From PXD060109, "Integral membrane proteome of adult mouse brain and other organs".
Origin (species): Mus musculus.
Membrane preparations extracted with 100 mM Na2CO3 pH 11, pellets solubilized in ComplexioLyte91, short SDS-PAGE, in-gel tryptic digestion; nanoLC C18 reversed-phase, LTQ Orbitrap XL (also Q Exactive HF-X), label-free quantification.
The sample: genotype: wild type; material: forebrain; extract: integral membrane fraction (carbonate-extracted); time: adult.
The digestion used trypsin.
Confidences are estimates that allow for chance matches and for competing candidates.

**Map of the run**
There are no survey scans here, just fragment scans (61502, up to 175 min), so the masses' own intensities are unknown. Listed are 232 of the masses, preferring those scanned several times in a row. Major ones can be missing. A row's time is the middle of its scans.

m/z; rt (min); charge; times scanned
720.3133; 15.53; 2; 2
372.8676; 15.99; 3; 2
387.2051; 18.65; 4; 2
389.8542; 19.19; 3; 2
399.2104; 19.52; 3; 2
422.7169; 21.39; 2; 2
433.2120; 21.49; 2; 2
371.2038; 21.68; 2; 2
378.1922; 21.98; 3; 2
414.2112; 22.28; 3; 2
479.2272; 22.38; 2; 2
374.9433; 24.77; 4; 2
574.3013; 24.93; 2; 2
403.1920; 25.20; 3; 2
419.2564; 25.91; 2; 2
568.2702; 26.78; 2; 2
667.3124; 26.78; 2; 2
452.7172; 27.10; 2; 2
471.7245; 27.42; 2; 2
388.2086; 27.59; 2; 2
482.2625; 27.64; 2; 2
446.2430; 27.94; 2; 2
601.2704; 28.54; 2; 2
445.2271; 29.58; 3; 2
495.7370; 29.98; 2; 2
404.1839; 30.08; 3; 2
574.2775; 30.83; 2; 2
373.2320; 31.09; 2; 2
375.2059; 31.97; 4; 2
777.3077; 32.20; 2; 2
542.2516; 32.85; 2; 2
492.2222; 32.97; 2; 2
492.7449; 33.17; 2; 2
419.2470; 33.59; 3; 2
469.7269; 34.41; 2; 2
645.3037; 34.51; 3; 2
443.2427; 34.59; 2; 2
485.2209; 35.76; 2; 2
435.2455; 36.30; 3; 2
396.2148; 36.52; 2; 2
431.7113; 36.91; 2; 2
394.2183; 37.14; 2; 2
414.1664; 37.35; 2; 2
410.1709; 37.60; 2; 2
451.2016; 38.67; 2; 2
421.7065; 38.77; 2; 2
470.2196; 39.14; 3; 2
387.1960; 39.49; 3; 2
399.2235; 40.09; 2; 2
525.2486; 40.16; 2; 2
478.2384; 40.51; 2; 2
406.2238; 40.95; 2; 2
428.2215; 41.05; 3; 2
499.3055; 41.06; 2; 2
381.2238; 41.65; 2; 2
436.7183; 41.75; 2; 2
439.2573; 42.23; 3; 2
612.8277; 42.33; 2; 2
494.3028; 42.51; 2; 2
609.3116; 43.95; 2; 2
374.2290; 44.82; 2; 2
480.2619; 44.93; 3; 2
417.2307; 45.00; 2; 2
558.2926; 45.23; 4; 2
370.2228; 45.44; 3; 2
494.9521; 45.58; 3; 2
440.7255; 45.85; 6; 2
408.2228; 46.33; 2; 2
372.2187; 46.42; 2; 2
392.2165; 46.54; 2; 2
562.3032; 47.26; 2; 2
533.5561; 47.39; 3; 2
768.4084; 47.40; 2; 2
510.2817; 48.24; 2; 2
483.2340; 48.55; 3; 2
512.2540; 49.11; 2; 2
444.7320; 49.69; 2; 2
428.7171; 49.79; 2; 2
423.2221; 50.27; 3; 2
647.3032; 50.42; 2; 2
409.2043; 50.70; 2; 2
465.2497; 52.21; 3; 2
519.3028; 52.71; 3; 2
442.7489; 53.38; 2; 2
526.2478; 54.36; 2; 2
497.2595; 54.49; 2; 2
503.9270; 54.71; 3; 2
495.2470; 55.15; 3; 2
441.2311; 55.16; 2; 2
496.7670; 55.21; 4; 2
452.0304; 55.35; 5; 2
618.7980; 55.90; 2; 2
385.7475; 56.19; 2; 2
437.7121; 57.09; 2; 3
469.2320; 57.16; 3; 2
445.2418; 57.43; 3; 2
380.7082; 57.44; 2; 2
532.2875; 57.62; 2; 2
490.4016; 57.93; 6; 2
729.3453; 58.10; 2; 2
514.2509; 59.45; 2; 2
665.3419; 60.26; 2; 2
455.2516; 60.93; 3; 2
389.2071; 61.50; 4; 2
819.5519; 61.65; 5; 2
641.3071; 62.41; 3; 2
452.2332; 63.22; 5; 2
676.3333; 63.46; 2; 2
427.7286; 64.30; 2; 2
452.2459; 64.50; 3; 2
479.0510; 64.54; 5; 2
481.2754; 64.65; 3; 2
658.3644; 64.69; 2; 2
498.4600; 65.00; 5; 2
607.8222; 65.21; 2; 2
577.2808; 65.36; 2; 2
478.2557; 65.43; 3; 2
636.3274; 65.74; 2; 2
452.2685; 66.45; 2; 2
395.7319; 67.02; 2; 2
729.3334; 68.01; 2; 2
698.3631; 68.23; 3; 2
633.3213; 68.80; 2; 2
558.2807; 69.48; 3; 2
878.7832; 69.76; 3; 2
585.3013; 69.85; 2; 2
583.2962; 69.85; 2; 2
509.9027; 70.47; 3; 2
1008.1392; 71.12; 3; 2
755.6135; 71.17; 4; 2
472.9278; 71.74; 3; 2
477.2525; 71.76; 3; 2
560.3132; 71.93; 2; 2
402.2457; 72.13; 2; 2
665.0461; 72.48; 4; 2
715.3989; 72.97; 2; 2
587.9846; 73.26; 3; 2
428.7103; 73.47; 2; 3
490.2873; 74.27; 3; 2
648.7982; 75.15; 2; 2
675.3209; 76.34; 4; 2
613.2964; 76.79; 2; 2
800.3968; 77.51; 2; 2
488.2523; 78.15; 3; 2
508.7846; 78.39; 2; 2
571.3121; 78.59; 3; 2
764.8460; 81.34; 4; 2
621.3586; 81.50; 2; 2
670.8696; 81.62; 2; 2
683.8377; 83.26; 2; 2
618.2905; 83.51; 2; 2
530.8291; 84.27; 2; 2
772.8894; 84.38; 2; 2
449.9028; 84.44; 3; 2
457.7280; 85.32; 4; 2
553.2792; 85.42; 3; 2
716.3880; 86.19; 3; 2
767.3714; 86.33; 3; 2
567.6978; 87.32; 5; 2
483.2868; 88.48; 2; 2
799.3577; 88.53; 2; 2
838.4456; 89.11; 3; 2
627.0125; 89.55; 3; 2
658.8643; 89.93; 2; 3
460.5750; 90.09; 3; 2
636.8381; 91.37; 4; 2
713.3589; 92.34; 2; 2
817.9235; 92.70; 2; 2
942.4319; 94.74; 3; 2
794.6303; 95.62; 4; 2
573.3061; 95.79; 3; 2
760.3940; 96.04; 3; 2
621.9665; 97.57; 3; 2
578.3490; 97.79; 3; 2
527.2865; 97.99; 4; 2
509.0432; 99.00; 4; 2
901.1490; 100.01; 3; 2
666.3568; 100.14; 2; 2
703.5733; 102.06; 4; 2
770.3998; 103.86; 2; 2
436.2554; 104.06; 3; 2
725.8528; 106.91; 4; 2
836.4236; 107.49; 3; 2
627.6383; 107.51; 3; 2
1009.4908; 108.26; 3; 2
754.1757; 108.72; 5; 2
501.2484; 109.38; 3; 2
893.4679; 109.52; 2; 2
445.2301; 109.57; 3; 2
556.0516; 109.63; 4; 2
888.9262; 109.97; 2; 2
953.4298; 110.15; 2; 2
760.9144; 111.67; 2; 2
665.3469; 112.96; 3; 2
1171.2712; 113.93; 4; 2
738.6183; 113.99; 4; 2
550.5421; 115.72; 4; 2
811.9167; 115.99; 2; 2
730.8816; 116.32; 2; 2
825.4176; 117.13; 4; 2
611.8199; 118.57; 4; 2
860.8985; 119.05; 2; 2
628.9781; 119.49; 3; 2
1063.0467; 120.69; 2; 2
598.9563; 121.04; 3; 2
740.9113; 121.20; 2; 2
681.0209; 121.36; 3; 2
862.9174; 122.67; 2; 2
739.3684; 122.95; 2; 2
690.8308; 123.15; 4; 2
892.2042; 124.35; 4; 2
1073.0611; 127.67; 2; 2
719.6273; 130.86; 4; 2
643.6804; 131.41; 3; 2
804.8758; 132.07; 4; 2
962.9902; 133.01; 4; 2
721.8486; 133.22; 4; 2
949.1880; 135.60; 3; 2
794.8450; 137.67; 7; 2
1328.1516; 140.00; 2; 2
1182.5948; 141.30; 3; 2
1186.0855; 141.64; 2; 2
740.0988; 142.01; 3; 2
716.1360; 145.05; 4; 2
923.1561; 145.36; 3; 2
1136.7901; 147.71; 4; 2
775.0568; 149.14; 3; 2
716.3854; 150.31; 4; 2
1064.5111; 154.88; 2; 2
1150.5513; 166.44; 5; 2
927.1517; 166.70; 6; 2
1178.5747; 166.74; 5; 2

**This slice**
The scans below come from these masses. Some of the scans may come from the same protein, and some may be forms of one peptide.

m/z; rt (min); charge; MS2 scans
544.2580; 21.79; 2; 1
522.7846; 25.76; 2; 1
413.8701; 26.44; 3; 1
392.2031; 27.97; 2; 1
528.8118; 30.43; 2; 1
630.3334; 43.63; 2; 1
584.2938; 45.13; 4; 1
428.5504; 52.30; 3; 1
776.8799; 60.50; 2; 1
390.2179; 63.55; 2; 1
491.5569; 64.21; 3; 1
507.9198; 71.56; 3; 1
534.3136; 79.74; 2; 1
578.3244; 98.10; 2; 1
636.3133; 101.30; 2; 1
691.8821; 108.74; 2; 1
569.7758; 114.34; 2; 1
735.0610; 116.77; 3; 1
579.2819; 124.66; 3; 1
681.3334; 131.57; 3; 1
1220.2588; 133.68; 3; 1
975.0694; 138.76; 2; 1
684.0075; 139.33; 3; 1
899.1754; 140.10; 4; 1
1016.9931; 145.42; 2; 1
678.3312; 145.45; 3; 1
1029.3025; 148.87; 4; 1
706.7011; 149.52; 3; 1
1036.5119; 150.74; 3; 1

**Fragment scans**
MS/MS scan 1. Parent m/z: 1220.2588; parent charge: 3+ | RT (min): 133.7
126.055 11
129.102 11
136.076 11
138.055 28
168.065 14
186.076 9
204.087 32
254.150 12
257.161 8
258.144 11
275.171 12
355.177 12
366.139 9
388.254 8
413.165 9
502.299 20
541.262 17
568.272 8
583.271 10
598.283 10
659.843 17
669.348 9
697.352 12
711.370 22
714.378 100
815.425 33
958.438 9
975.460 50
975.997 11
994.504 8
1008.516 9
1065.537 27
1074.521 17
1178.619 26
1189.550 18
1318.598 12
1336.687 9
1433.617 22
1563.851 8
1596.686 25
Peptide: LGPGEEKPWAIGTLLDTNGLYDEDVC[+57.0215]TPDNLQK
Assignment confidence: high
From: Sphingomyelin phosphodiesterase 3 (Smpd3, Q9JJY3)
Assigned peaks: 275.171 [y2], 388.254 [y3], 502.299 [y4], 714.378 [y6], 815.425 [y7], 975.460 [y8], 1074.521 [y9], 1189.550 [y10], 1318.598 [y11], 1433.617 [y12], 1596.686 [y13], 583.271 [b6], 711.370 [b7], 994.504 [b9], 1065.537 [b10], 1178.619 [b11], 1336.687 [b13], 129.102 [y1-18], 257.161 [y2-18], 258.144 [y2-17], 697.352 [y6-17], 958.438 [y8-17], 659.843 [b13-18^2], 355.177 [internal PWA], 413.165 [internal PGEE], 541.262 [internal PGEEK], 568.272 [internal PDNLQ], 136.076 [imm(Y)]

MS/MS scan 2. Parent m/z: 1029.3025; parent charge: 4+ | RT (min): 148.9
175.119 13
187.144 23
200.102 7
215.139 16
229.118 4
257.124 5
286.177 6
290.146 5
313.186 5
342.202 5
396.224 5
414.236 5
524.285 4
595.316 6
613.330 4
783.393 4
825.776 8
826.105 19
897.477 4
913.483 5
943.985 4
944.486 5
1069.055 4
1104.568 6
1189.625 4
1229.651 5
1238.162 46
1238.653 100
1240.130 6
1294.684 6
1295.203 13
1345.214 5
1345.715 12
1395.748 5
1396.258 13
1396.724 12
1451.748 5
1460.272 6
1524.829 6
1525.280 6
Peptide: TIAQGAALLDLEQTTLPGIAHLVVETMIVSDQIRPEDR
Assignment confidence: fairly high
From: Anion exchange protein 3 (Slc4a3, P16283)
Assigned peaks: 175.119 [y1], 290.146 [y2], 913.483 [y7], 943.985 [y16^2], 1069.055 [y18^2], 1104.568 [y19^2], 1189.625 [y21^2], 1238.162 [y22^2], 825.776 [y22^3], 1294.684 [y23^2], 1345.214 [y24^2], 1395.748 [y25^2], 215.139 [b2], 286.177 [b3], 414.236 [b4], 613.330 [b7], 1229.651 [y22-17^2], 396.224 [b4-18], 524.285 [b6-18], 595.316 [b7-18], 187.144 [a2], 200.102 [internal AQ], 229.118 [internal LD], 257.124 [internal AQG], 313.186 [internal IAQ], 342.202 [internal LLD], 826.105 [y22^3 M+1], 944.486 [y16^2 M+1], 1238.653 [y22^2 M+1], 1345.715 [y24^2 M+1], 1396.258 [y25^2 M+1]

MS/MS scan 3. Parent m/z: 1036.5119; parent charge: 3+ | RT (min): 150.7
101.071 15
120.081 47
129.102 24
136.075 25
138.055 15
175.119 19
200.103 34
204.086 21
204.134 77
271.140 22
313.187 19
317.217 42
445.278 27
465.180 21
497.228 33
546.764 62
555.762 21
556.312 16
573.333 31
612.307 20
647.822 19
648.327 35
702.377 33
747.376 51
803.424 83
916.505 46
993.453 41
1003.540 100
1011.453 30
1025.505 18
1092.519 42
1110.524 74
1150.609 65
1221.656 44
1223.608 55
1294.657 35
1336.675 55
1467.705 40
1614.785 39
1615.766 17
Peptide: TPHIDSC[+57.0215]LSVIAQAFMDAFSLTEQQLGK
Assignment confidence: high
From: Plexin-C1 (Plxnc1, Q9QZC2)
Assigned peaks: 204.134 [y2], 317.217 [y3], 445.278 [y4], 573.333 [y5], 702.377 [y6], 803.424 [y7], 916.505 [y8], 1003.540 [y9], 1150.609 [y10], 1221.656 [y11], 1336.675 [y12], 1467.705 [y13], 1614.785 [y14], 1011.453 [b9], 1110.524 [b10], 555.762 [b10^2], 1223.608 [b11], 612.307 [b11^2], 1294.657 [b12], 647.822 [b12^2], 747.376 [b14^2], 129.102 [y1-18], 556.312 [y5-17], 993.453 [b9-18], 497.228 [b9-18^2], 1092.519 [b10-18], 546.764 [b10-18^2], 200.103 [internal AQ], 271.140 [internal AQA], 313.187 [internal IAQ], 465.180 [internal AFMD], 101.071 [imm(Q)], 120.081 [imm(F)]

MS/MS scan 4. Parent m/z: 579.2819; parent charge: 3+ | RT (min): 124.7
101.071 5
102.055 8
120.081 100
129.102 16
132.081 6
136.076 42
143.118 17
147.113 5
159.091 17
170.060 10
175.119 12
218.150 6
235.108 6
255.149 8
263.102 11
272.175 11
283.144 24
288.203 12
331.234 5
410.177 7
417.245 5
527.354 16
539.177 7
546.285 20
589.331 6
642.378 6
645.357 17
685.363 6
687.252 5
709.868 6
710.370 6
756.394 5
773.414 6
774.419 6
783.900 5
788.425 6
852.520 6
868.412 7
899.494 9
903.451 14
Peptide: YFFDFLDAQAENKK
Assignment confidence: fairly high
From: Plexin-C1 (Plxnc1, Q9QZC2)
Assigned peaks: 147.113 [y1], 589.331 [y5], 788.425 [y7], 903.451 [y8], 129.102 [y1-18], 283.144 [a2], 235.108 [internal FD-28], 263.102 [internal FD], 101.071 [imm(Q)], 102.055 [imm(E)], 120.081 [imm(F)], 136.076 [imm(Y)]
Probably co-isolated: FM[+15.9949]DEFFEQVEEIR/3 at m/z 578.93, with 175.119 [y1], 288.203 [y2], 417.245 [y3], 539.177 [b4], 546.285 [y4], 645.357 [y5], 773.414 [y6]

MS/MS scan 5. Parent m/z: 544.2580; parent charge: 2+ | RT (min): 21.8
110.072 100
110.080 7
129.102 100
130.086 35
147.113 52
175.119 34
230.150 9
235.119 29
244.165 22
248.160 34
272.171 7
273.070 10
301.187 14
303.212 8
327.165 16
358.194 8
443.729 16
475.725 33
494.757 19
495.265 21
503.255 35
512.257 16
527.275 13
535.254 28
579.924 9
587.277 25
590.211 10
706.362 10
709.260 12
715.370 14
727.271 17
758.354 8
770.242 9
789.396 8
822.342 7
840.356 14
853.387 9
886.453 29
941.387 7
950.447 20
Peptide: HPM[+15.9949]DTEITK
Assignment confidence: high
From: AP-2 complex subunit alpha-2 (Ap2a2, P17427)
Assigned peaks: 147.113 [y1], 248.160 [y2], 706.362 [y6], 853.387 [y7], 950.447 [y8], 475.725 [y8^2], 235.119 [b2], 727.271 [b6], 840.356 [b7], 129.102 [y1-18], 130.086 [y1-17], 230.150 [y2-18], 789.396 [y7-64], 886.453 [y8-64], 443.729 [y8-64^2], 709.260 [b6-18], 822.342 [b7-18], 512.257 [precursor-64^2], 535.254 [precursor-18^2], 590.211 [internal PM[+15.9949]DTE], 110.072 [imm(H)]

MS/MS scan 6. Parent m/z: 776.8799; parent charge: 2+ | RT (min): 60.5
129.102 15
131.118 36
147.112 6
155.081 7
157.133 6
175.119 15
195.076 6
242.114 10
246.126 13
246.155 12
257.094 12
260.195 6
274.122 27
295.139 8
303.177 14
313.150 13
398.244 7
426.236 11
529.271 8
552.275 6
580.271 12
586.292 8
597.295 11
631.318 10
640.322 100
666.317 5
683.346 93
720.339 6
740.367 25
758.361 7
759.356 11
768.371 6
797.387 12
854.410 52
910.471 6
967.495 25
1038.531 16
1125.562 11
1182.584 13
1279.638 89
Peptide: LC[+57.0215]PGSALGNPGPEQR
Assignment confidence: high
From: Anion exchange protein 3 (Slc4a3, P16283)
Assigned peaks: 175.119 [y1], 303.177 [y2], 529.271 [y4], 586.292 [y5], 683.346 [y6], 797.387 [y7], 854.410 [y8], 967.495 [y9], 1038.531 [y10], 1125.562 [y11], 1182.584 [y12], 1279.638 [y13], 640.322 [y13^2], 720.339 [y14^2], 274.122 [b2], 666.317 [y6-17], 631.318 [y13-18^2], 246.126 [a2], 768.371 [precursor-17^2], 155.081 [internal PG], 242.114 [internal PGS], 313.150 [internal PGSA], 426.236 [internal PGSAL]

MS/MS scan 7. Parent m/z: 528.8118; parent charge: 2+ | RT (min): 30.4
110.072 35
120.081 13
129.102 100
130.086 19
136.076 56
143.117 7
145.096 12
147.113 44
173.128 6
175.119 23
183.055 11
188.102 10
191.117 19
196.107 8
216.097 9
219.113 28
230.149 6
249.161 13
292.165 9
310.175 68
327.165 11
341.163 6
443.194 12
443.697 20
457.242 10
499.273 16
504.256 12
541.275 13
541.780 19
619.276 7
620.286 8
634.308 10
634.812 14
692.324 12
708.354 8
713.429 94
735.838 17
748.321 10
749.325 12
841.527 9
Peptide: NTKPLLQSR
Assignment confidence: low
From: AP-3 complex subunit beta-2 (Ap3b2, Q9JME5) (or a close relative), if the peptide is right
Assigned peaks: 175.119 [y1], 713.429 [y6], 841.527 [y7], 216.097 [b2], 327.165 [b3-17], 188.102 [a2]

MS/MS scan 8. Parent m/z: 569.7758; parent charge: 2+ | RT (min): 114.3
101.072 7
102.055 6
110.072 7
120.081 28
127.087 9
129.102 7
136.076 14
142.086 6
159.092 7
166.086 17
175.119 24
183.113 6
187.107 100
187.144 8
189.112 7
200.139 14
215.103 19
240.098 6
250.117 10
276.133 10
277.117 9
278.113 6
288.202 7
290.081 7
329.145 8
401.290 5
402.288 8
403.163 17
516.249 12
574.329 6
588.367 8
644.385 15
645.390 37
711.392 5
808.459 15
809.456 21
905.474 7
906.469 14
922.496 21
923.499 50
Peptide: LC[+57.0215]ELLSEQF
Assignment confidence: medium
From: AP-2 complex subunit alpha-2 (Ap2a2, P17427), if the peptide is right
Assigned peaks: 166.086 [y1], 403.163 [b3], 516.249 [b4], 276.133 [y2-18], 277.117 [y2-17], 101.072 [imm(Q)], 102.055 [imm(E)], 120.081 [imm(F)]

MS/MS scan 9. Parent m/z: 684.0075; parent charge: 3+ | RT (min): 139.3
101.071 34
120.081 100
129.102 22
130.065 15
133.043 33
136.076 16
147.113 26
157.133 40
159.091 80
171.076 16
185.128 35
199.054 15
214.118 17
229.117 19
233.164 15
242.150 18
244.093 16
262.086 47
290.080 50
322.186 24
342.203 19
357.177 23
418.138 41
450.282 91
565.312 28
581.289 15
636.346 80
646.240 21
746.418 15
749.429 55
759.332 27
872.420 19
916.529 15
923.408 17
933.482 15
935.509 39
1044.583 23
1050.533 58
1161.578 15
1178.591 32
Peptide: C[+57.0215]EQLDLLQDWLADFRK
Assignment confidence: high
From: Sphingomyelin phosphodiesterase 3 (Smpd3, Q9JJY3)
Assigned peaks: 147.113 [y1], 450.282 [y3], 565.312 [y4], 636.346 [y5], 749.429 [y6], 935.509 [y7], 1050.533 [y8], 1178.591 [y9], 290.080 [b2], 418.138 [b3], 759.332 [b6], 872.420 [b7], 129.102 [y1-18], 581.289 [y9-17^2], 133.043 [a1], 262.086 [a2], 157.133 [internal LA-28], 185.128 [internal LA], 229.117 [internal LD], 242.150 [internal QL], 244.093 [internal QD], 342.203 [internal LDL], 357.177 [internal QLD], 101.071 [imm(Q)], 120.081 [imm(F)], 159.091 [imm(W)]

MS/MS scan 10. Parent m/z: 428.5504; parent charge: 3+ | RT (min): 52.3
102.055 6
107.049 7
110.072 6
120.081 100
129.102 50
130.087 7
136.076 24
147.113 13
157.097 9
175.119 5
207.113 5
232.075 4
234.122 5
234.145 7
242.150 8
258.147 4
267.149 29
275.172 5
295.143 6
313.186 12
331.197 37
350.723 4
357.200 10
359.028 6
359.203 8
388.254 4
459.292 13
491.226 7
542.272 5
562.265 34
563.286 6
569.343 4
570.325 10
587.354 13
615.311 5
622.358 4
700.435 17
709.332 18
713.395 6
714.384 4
Peptide: TPAWDPEKPSR
Assignment confidence: fairly high
From: Anion exchange protein 3 (Slc4a3, P16283)
Assigned peaks: 175.119 [y1], 359.203 [y3], 713.395 [y6], 357.200 [y6^2], 242.150 [a3], 102.055 [imm(E)]
Probably co-isolated: FFAC[+57.0215]PSK/2 at m/z 428.70, with 147.113 [y1], 234.145 [y2], 295.143 [b2], 331.197 [y3], 491.226 [y4], 562.265 [y5], 709.332 [y6]

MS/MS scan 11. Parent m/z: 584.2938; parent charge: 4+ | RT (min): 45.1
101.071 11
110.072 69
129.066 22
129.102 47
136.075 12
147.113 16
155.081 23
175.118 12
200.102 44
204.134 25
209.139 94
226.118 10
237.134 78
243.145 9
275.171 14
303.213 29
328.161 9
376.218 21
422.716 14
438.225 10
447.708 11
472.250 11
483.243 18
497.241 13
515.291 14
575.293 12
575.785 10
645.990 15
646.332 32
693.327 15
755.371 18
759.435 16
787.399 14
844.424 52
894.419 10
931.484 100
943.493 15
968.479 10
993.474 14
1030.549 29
Peptide: GAAAGAPSGSGAHGVSGVVGGGSAPDKR
Assignment confidence: fairly high
From: BTB/POZ domain-containing protein KCTD8 (Kctd8, Q50H33)
Assigned peaks: 175.118 [y1], 303.213 [y2], 515.291 [y4], 787.399 [y8], 844.424 [y9], 422.716 [y9^2], 943.493 [y10], 472.250 [y10^2], 968.479 [y22^2], 645.990 [y22^3], 129.066 [b2], 200.102 [b3], 328.161 [b5], 101.071 [a2], 226.118 [internal GAP], 110.072 [imm(H)]

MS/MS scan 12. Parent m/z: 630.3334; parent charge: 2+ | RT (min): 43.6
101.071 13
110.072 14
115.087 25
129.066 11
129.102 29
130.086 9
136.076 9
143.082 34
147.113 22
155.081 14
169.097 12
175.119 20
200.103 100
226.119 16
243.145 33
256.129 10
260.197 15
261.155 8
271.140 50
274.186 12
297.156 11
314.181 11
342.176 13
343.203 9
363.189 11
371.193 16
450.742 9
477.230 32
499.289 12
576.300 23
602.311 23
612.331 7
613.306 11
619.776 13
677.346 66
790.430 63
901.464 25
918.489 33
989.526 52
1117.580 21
Peptide: AAGAAQLTVNSEK
Assignment confidence: high
From: AP-3 complex subunit beta-2 (Ap3b2, Q9JME5)
Assigned peaks: 147.113 [y1], 363.189 [y3], 477.230 [y4], 576.300 [y5], 677.346 [y6], 790.430 [y7], 918.489 [y8], 989.526 [y9], 1117.580 [y11], 143.082 [b2], 200.103 [b3], 271.140 [b4], 342.176 [b5], 129.102 [y1-18], 130.086 [y1-17], 901.464 [y8-17], 450.742 [y8-18^2], 115.087 [a2], 243.145 [a4], 314.181 [a5], 129.066 [internal AG], 101.071 [imm(Q)]

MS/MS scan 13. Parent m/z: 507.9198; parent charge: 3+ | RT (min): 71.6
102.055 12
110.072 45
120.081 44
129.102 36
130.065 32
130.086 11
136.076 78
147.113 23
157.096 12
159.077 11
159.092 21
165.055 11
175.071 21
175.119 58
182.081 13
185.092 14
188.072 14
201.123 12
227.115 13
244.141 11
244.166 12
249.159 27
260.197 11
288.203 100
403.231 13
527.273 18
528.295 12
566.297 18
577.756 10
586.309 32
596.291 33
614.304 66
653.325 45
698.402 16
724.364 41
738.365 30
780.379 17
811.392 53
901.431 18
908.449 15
Peptide: SRPWSPSASYDLR
Assignment confidence: high
From: Anion exchange protein 3 (Slc4a3, P16283)
Assigned peaks: 175.119 [y1], 288.203 [y2], 403.231 [y3], 566.297 [y4], 653.325 [y5], 724.364 [y6], 811.392 [y7], 908.449 [y8], 244.141 [b2], 527.273 [b4], 614.304 [b5], 227.115 [b2-17], 596.291 [b5-18], 780.379 [b7-18], 586.309 [a5], 157.096 [internal SP-28], 159.077 [internal SA], 185.092 [internal SP], 136.076 [imm(Y)], 159.092 [imm(W)]

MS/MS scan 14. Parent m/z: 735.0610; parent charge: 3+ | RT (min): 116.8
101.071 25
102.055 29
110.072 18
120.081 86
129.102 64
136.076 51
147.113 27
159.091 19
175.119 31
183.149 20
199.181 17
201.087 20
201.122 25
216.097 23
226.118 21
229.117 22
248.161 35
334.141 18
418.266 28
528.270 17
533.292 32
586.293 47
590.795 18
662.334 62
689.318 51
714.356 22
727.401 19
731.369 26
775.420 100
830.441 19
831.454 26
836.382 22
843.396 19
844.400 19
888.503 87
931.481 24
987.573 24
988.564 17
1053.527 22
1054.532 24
Peptide: QKELLDIDSSSVILEDGITK
Assignment confidence: fairly high
From: Plexin-C1 (Plxnc1, Q9QZC2)
Assigned peaks: 147.113 [y1], 248.161 [y2], 418.266 [y4], 533.292 [y5], 662.334 [y6], 775.420 [y7], 888.503 [y8], 987.573 [y9], 727.401 [b6], 129.102 [y1-18], 201.122 [y4-17^2], 120.081 [b2-18^2], 101.071 [a1], 229.117 [internal LD], 102.055 [imm(E)]
Probably co-isolated: AEVC[+57.0215]PWEFEPLEQPNAER/3 at m/z 734.34, with 175.119 [y1], 201.087 [b2], 586.293 [y5], 714.356 [y6], 843.396 [y7], 1053.527 [y9]

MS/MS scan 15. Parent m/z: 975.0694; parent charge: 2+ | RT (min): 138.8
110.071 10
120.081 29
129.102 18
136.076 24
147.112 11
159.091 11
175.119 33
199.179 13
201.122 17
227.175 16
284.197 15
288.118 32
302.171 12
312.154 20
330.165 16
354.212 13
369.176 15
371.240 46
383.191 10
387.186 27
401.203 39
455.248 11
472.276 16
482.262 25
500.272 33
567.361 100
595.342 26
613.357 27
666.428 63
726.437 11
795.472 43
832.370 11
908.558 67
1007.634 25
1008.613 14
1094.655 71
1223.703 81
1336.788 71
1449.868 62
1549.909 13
Peptide: LSEAVLLESVLEVPVPVR
Assignment confidence: high
From: Anion exchange protein 3 (Slc4a3, P16283)
Assigned peaks: 175.119 [y1], 371.240 [y3], 567.361 [y5], 666.428 [y6], 795.472 [y7], 908.558 [y8], 1007.634 [y9], 1094.655 [y10], 1223.703 [y11], 1336.788 [y12], 1449.868 [y13], 201.122 [b2], 330.165 [b3], 401.203 [b4], 500.272 [b5], 613.357 [b6], 726.437 [b7], 354.212 [y3-17], 312.154 [b3-18], 383.191 [b4-18], 482.262 [b5-18], 595.342 [b6-18], 302.171 [a3], 472.276 [a5], 199.179 [internal LL-28], 227.175 [internal LL], 284.197 [internal AVL], 288.118 [internal SEA], 387.186 [internal SEAV]

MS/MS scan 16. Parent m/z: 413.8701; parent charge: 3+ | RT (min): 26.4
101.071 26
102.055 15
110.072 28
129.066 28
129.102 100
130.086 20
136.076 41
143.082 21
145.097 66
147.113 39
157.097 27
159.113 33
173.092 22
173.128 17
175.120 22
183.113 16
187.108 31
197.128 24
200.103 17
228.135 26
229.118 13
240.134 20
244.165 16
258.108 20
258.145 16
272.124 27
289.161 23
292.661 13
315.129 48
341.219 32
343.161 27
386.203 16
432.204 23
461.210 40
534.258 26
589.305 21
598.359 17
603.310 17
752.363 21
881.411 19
Peptide: TASVEYKGDGGR
Assignment confidence: high
From: Sphingomyelin phosphodiesterase 3 (Smpd3, Q9JJY3)
Assigned peaks: 175.120 [y1], 289.161 [y3], 461.210 [y5], 589.305 [y6], 752.363 [y7], 881.411 [y8], 534.258 [y10^2], 173.092 [b2], 432.204 [y8-18^2], 145.097 [a2], 240.134 [internal ASV-18], 258.145 [internal ASV], 102.055 [imm(E)], 136.076 [imm(Y)]

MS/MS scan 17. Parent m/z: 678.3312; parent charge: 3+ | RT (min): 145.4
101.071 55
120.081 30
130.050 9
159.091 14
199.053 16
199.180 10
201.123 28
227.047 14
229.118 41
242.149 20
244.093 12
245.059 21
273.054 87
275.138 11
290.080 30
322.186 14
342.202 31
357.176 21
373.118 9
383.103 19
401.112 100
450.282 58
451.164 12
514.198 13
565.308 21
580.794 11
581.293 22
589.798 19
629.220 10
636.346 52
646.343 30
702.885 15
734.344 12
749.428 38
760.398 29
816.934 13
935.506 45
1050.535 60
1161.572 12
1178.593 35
Compared with scan 9, the neutral mass is about 17.03 Da lighter. Recurring here: scan 9's b2, y3, y4, y5, y6, y7, y8 and y9. Shifted by that mass: scan 9's b3 to 401.112.
Peptide: C[+57.0215]EQ[-17.0265]LDLLQDWLADFRK
Assignment confidence: medium
From: Sphingomyelin phosphodiesterase 3 (Smpd3, Q9JJY3), if the peptide is right
Assigned peaks: 450.282 [y3], 565.308 [y4], 636.346 [y5], 749.428 [y6], 935.506 [y7], 1050.535 [y8], 1178.593 [y9], 589.798 [y9^2], 646.343 [y10^2], 702.885 [y11^2], 760.398 [y12^2], 816.934 [y13^2], 290.080 [b2], 401.112 [b3], 514.198 [b4], 629.220 [b5], 1161.572 [y9-17], 580.794 [y9-18^2], 581.293 [y9-17^2], 383.103 [b3-18], 373.118 [a3], 201.123 [internal LD-28], 229.118 [internal LD], 242.149 [internal LQ], 244.093 [internal QD], 342.202 [internal LDL], 357.176 [internal LQD], 101.071 [imm(Q)], 120.081 [imm(F)], 159.091 [imm(W)]

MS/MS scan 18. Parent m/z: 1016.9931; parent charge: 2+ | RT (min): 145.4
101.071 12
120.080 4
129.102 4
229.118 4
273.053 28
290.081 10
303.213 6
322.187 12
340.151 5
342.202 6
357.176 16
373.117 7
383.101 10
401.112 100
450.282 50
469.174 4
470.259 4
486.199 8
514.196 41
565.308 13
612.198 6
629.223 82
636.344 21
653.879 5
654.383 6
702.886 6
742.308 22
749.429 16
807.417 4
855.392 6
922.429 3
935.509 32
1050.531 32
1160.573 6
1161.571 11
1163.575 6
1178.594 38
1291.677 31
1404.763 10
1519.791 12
Relative to scan 9, the neutral mass is about 17.03 Da lighter. Shared peaks include that scan's y3, y4, y5, y6, y7, y8 and y9. Shifted by that mass: scan 9's b2 to 273.053, b3 to 401.112, b6 to 742.308, b7 to 855.392.
Peptide: C[+39.9949]EQLDLLQDWLADFRK
Assignment confidence: medium
From: Sphingomyelin phosphodiesterase 3 (Smpd3, Q9JJY3), if the peptide is right
Assigned peaks: 303.213 [y2], 450.282 [y3], 565.308 [y4], 636.344 [y5], 749.429 [y6], 935.509 [y7], 1050.531 [y8], 1178.594 [y9], 1291.677 [y10], 1404.763 [y11], 702.886 [y11^2], 1519.791 [y12], 273.053 [b2], 401.112 [b3], 514.196 [b4], 629.223 [b5], 742.308 [b6], 855.392 [b7], 129.102 [y1-18], 1160.573 [y9-18], 1161.571 [y9-17], 383.101 [b3-18], 612.198 [b5-17], 373.117 [a3], 486.199 [a4], 229.118 [internal LD], 342.202 [internal LDL], 357.176 [internal QLD], 470.259 [internal QLDL], 101.071 [imm(Q)], 120.080 [imm(F)]

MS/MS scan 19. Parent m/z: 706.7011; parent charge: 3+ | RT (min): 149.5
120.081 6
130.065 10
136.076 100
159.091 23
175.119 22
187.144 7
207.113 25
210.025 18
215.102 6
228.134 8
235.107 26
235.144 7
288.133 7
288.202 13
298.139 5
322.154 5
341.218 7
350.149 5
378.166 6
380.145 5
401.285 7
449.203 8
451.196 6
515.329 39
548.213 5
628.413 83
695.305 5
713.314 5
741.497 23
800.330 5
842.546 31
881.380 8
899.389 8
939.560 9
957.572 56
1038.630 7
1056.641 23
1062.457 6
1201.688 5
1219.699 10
Peptide: YAVDYTWYVDTILNLIR
Assignment confidence: high
From: AP-2 complex subunit alpha-2 (Ap2a2, P17427)
Assigned peaks: 175.119 [y1], 288.202 [y2], 401.285 [y3], 515.329 [y4], 628.413 [y5], 741.497 [y6], 842.546 [y7], 957.572 [y8], 1056.641 [y9], 1219.699 [y10], 235.107 [b2], 449.203 [b4], 713.314 [b6], 899.389 [b7], 1062.457 [b8], 939.560 [y8-18], 1038.630 [y9-18], 1201.688 [y10-18], 695.305 [b6-18], 881.380 [b7-18], 207.113 [a2], 215.102 [internal VD], 228.134 [internal LN], 288.133 [internal TW], 322.154 [internal WY-28], 341.218 [internal ILN], 350.149 [internal WY], 378.166 [internal VDY], 380.145 [internal DYT], 451.196 [internal YTW], 136.076 [imm(Y)], 159.091 [imm(W)]

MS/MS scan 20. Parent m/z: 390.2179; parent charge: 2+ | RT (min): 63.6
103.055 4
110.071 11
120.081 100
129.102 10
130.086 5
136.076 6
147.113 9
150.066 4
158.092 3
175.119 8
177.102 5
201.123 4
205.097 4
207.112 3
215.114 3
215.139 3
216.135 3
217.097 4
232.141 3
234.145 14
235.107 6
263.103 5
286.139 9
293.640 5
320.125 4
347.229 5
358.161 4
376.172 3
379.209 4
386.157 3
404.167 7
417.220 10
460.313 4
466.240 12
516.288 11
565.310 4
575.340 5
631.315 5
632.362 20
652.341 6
Peptide: FGDLISK
Assignment confidence: high
From: Anion exchange protein 3 (Slc4a3, P16283)
Assigned peaks: 147.113 [y1], 234.145 [y2], 347.229 [y3], 460.313 [y4], 575.340 [y5], 632.362 [y6], 205.097 [b2], 320.125 [b3], 129.102 [y1-18], 130.086 [y1-17], 216.135 [y2-18], 177.102 [a2], 201.123 [internal IS], 286.139 [internal GDL], 120.081 [imm(F)]

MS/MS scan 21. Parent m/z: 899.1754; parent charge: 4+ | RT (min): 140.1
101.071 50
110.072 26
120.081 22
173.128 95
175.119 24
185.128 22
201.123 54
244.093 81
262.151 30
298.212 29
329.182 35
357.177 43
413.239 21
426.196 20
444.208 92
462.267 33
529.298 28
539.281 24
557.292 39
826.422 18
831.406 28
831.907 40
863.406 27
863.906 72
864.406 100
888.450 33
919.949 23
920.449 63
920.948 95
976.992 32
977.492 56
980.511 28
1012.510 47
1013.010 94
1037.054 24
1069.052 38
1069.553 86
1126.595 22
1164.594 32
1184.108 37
Peptide: HPDEAFDHEVSAFFPANLDFLC[+57.0215]LQEVFDKR
Assignment confidence: low
From: Sphingomyelin phosphodiesterase 3 (Smpd3, Q9JJY3), if the peptide is right
Assigned peaks: 175.119 [y1], 101.071 [imm(Q)], 110.072 [imm(H)], 120.081 [imm(F)]
Probably co-isolated: SLQDIIAILGM[+15.9949]DELSEEDKLTVSR/3 at m/z 897.80, with 201.123 [b2], 262.151 [y2], 329.182 [b3], 444.208 [b4], 462.267 [y4], 557.292 [b5]

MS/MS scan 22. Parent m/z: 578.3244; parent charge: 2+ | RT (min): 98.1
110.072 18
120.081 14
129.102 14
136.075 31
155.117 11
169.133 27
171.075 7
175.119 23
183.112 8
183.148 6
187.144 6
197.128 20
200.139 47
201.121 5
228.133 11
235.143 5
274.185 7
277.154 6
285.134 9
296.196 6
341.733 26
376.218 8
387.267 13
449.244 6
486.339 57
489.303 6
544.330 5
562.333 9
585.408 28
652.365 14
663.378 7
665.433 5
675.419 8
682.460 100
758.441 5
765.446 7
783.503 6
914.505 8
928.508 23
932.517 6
Peptide: NIYIYLTAGK
Assignment confidence: high
From: Plexin-C1 (Plxnc1, Q9QZC2)
Assigned peaks: 376.218 [y4], 489.303 [y5], 652.365 [y6], 765.446 [y7], 928.508 [y8], 228.133 [b2], 129.102 [y1-18], 200.139 [a2], 136.075 [imm(Y)]
Probably co-isolated: LPLHTLTSSTPVVLVR/3 at m/z 578.35, with 175.119 [y1], 274.185 [y2], 387.267 [y3], 486.339 [y4], 562.333 [b5], 585.408 [y5], 675.419 [b6], 682.460 [y6], 783.503 [y7]

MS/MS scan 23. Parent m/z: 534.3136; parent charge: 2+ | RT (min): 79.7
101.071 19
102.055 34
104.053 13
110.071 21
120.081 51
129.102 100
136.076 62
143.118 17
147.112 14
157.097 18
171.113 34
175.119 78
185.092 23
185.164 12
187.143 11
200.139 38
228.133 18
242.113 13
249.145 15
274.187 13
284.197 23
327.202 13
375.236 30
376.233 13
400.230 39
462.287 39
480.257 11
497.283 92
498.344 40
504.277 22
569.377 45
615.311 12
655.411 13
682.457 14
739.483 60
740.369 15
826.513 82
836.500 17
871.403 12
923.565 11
Peptide: GSPSGLAPILR
Assignment confidence: high
From: Anion exchange protein 3 (Slc4a3, P16283)
Assigned peaks: 175.119 [y1], 498.344 [y4], 569.377 [y5], 682.457 [y6], 739.483 [y7], 826.513 [y8], 923.565 [y9], 462.287 [y9^2], 242.113 [b3]

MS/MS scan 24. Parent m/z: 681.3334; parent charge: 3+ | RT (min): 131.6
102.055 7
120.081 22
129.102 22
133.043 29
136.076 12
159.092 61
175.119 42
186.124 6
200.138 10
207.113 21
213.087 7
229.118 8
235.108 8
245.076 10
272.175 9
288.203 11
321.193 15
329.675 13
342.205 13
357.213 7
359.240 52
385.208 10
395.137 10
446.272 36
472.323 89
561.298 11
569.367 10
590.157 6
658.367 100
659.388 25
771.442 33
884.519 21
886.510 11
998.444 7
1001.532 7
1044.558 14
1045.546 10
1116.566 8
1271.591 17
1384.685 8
Peptide: SFC[+57.0215]FATANVC[+57.0215]LLPDSLAR
Assignment confidence: high
From: Sphingomyelin phosphodiesterase 3 (Smpd3, Q9JJY3)
Assigned peaks: 175.119 [y1], 359.240 [y3], 446.272 [y4], 561.298 [y5], 329.675 [y6^2], 771.442 [y7], 884.519 [y8], 1044.558 [y9], 235.108 [b2], 395.137 [b3], 998.444 [b9], 207.113 [a2], 120.081 [imm(F)], 133.043 [imm(C(cam))]
Probably co-isolated: VKEVLLDEDDDLWIALR/3 at m/z 681.37, with 288.203 [y2], 357.213 [b3], 472.323 [y4], 569.367 [b5], 886.510 [y7], 1116.566 [y9], 1271.591 [b11], 1384.685 [b12]

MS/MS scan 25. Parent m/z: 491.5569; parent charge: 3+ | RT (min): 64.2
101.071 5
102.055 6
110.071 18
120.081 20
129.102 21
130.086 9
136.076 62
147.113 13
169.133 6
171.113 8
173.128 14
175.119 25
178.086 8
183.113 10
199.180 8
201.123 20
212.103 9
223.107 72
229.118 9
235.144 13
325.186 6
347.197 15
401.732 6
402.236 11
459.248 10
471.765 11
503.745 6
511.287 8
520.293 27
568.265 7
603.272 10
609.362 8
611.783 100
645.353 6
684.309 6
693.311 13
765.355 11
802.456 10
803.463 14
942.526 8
Peptide: SYSERDFEFHR
Assignment confidence: high
From: Anion exchange protein 3 (Slc4a3, P16283)
Assigned peaks: 175.119 [y1], 459.248 [y3], 503.745 [y7^2], 568.265 [y8^2], 611.783 [y9^2], 693.311 [y10^2], 603.272 [y9-17^2], 684.309 [y10-18^2], 223.107 [a2], 102.055 [imm(E)], 110.071 [imm(H)], 120.081 [imm(F)], 136.076 [imm(Y)]

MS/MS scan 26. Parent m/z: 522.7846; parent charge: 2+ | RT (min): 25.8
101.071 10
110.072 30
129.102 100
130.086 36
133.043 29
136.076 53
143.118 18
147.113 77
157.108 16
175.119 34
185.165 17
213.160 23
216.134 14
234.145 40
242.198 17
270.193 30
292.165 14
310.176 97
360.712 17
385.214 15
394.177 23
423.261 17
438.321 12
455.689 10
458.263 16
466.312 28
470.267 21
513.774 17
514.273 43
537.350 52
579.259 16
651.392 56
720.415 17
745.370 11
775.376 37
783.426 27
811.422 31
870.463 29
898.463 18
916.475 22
Peptide: RIPVANC[+57.0215]SK
Assignment confidence: high
From: Plexin-C1 (Plxnc1, Q9QZC2)
Assigned peaks: 147.113 [y1], 234.145 [y2], 394.177 [y3], 579.259 [y5], 775.376 [y7], 270.193 [b2], 466.312 [b4], 537.350 [b5], 651.392 [b6], 811.422 [b7], 898.463 [b8], 129.102 [y1-18], 130.086 [y1-17], 216.134 [y2-18], 242.198 [a2], 438.321 [a4], 783.426 [a7], 870.463 [a8], 513.774 [precursor-18^2], 514.273 [precursor-17^2], 133.043 [imm(C(cam))]

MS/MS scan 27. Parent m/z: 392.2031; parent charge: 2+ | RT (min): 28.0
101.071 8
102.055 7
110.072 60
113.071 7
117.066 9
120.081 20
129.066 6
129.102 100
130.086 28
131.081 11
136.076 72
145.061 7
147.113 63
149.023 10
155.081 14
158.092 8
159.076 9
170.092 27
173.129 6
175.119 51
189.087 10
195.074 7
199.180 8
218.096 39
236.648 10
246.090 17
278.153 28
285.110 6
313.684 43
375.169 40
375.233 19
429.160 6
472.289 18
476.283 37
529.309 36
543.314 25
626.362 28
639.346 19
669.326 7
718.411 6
Peptide: GSYTTVR
Assignment confidence: fairly high
From: BTB/POZ domain-containing protein KCTD8 (Kctd8, Q50H33)
Assigned peaks: 175.119 [y1], 375.233 [y3], 476.283 [y4], 639.346 [y5], 145.061 [b2], 158.092 [y1-17], 117.066 [a2], 136.076 [imm(Y)]

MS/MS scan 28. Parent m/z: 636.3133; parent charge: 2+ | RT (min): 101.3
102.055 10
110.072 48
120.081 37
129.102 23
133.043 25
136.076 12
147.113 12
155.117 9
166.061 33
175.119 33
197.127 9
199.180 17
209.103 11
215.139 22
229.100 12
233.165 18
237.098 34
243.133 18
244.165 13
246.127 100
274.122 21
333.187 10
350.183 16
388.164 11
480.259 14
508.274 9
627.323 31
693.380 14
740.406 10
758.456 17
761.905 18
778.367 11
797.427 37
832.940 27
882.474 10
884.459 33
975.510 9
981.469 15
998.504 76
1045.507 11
Peptide: C[+57.0215]LNSGLFFASR
Assignment confidence: high
From: Sphingomyelin phosphodiesterase 3 (Smpd3, Q9JJY3)
Assigned peaks: 175.119 [y1], 333.187 [y3], 480.259 [y4], 627.323 [y5], 740.406 [y6], 797.427 [y7], 884.459 [y8], 998.504 [y9], 274.122 [b2], 388.164 [b3], 981.469 [y9-17], 133.043 [a1], 246.127 [a2], 120.081 [imm(F)]

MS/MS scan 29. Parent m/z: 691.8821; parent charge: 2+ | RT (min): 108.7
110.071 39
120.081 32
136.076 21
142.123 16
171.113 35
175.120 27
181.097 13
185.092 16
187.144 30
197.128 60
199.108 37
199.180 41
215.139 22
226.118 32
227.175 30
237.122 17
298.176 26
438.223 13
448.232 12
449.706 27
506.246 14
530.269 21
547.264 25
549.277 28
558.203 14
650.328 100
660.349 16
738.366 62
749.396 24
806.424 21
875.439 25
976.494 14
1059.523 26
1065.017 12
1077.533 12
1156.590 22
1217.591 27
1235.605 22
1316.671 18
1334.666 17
Peptide: LLASFIPTTYEK
Assignment confidence: low
From: Sphingomyelin phosphodiesterase 3 (Smpd3, Q9JJY3), if the peptide is right
Assigned peaks: 738.366 [y6], 1156.590 [y10], 227.175 [b2], 199.180 [a2], 120.081 [imm(F)], 136.076 [imm(Y)]

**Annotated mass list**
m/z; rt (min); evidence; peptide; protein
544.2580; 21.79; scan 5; HPM[+15.9949]DTEITK; Ap2a2
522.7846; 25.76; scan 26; RIPVANC[+57.0215]SK; Plxnc1
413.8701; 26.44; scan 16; TASVEYKGDGGR; Smpd3
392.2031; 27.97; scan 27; GSYTTVR; Kctd8
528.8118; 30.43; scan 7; NTKPLLQSR (uncertain); Ap3b2 (or a close relative), if the peptide is right
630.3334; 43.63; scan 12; AAGAAQLTVNSEK; Ap3b2
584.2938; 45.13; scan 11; GAAAGAPSGSGAHGVSGVVGGGSAPDKR; Kctd8
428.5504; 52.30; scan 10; TPAWDPEKPSR; Slc4a3
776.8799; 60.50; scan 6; LC[+57.0215]PGSALGNPGPEQR; Slc4a3
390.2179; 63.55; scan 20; FGDLISK; Slc4a3
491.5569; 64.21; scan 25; SYSERDFEFHR; Slc4a3
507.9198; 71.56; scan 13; SRPWSPSASYDLR; Slc4a3
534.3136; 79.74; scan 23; GSPSGLAPILR; Slc4a3
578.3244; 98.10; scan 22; NIYIYLTAGK; Plxnc1
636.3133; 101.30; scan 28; C[+57.0215]LNSGLFFASR; Smpd3
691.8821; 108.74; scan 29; LLASFIPTTYEK (uncertain); Smpd3, if the peptide is right
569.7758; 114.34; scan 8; LC[+57.0215]ELLSEQF (uncertain); Ap2a2, if the peptide is right
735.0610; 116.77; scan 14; QKELLDIDSSSVILEDGITK; Plxnc1
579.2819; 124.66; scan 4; YFFDFLDAQAENKK; Plxnc1
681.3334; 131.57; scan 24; SFC[+57.0215]FATANVC[+57.0215]LLPDSLAR; Smpd3
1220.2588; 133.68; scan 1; LGPGEEKPWAIGTLLDTNGLYDEDVC[+57.0215]TPDNLQK; Smpd3
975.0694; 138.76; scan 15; LSEAVLLESVLEVPVPVR; Slc4a3
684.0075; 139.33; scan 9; C[+57.0215]EQLDLLQDWLADFRK; Smpd3
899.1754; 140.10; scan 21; HPDEAFDHEVSAFFPANLDFLC[+57.0215]LQEVFDKR (uncertain); Smpd3, if the peptide is right
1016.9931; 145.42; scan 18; C[+39.9949]EQLDLLQDWLADFRK (uncertain); Smpd3, if the peptide is right
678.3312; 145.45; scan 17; C[+57.0215]EQ[-17.0265]LDLLQDWLADFRK (uncertain); Smpd3, if the peptide is right
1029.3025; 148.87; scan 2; TIAQGAALLDLEQTTLPGIAHLVVETMIVSDQIRPEDR; Slc4a3
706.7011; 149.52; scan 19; YAVDYTWYVDTILNLIR; Ap2a2
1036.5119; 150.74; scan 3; TPHIDSC[+57.0215]LSVIAQAFMDAFSLTEQQLGK; Plxnc1

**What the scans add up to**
- Scans 1, 9, 16, 24 and 28: 5 peptides of Sphingomyelin phosphodiesterase 3 (Smpd3, Q9JJY3). These scans cover residues 123-140, 206-217, 400-410, 471-486 and 536-568 of its 655 residues. Scans 17, 18, 21 and 29 may belong here too.
- Scans 2, 6, 10, 13, 15, 20, 23 and 25: 8 peptides of Anion exchange protein 3 (Slc4a3, P16283). These scans cover residues 47-75, 220-232, 235-249, 295-305, 376-413 and 535-552 of its 1227 residues.
- Scans 3, 4, 14, 22 and 26: 5 peptides of Plexin-C1 (Plxnc1, Q9QZC2). These scans cover residues 436-445, 449-457, 1272-1291, 1392-1405 and 1441-1468 of its 1574 residues.
- Scans 5 and 19: 2 peptides of AP-2 complex subunit alpha-2 (Ap2a2, P17427). These scans cover residues 434-450 and 858-866 of its 938 residues. Scan 8 may belong here too.
- Scans 11 and 27: 2 peptides of BTB/POZ domain-containing protein KCTD8 (Kctd8, Q50H33). These scans cover residues 181-208 and 218-224 of its 476 residues.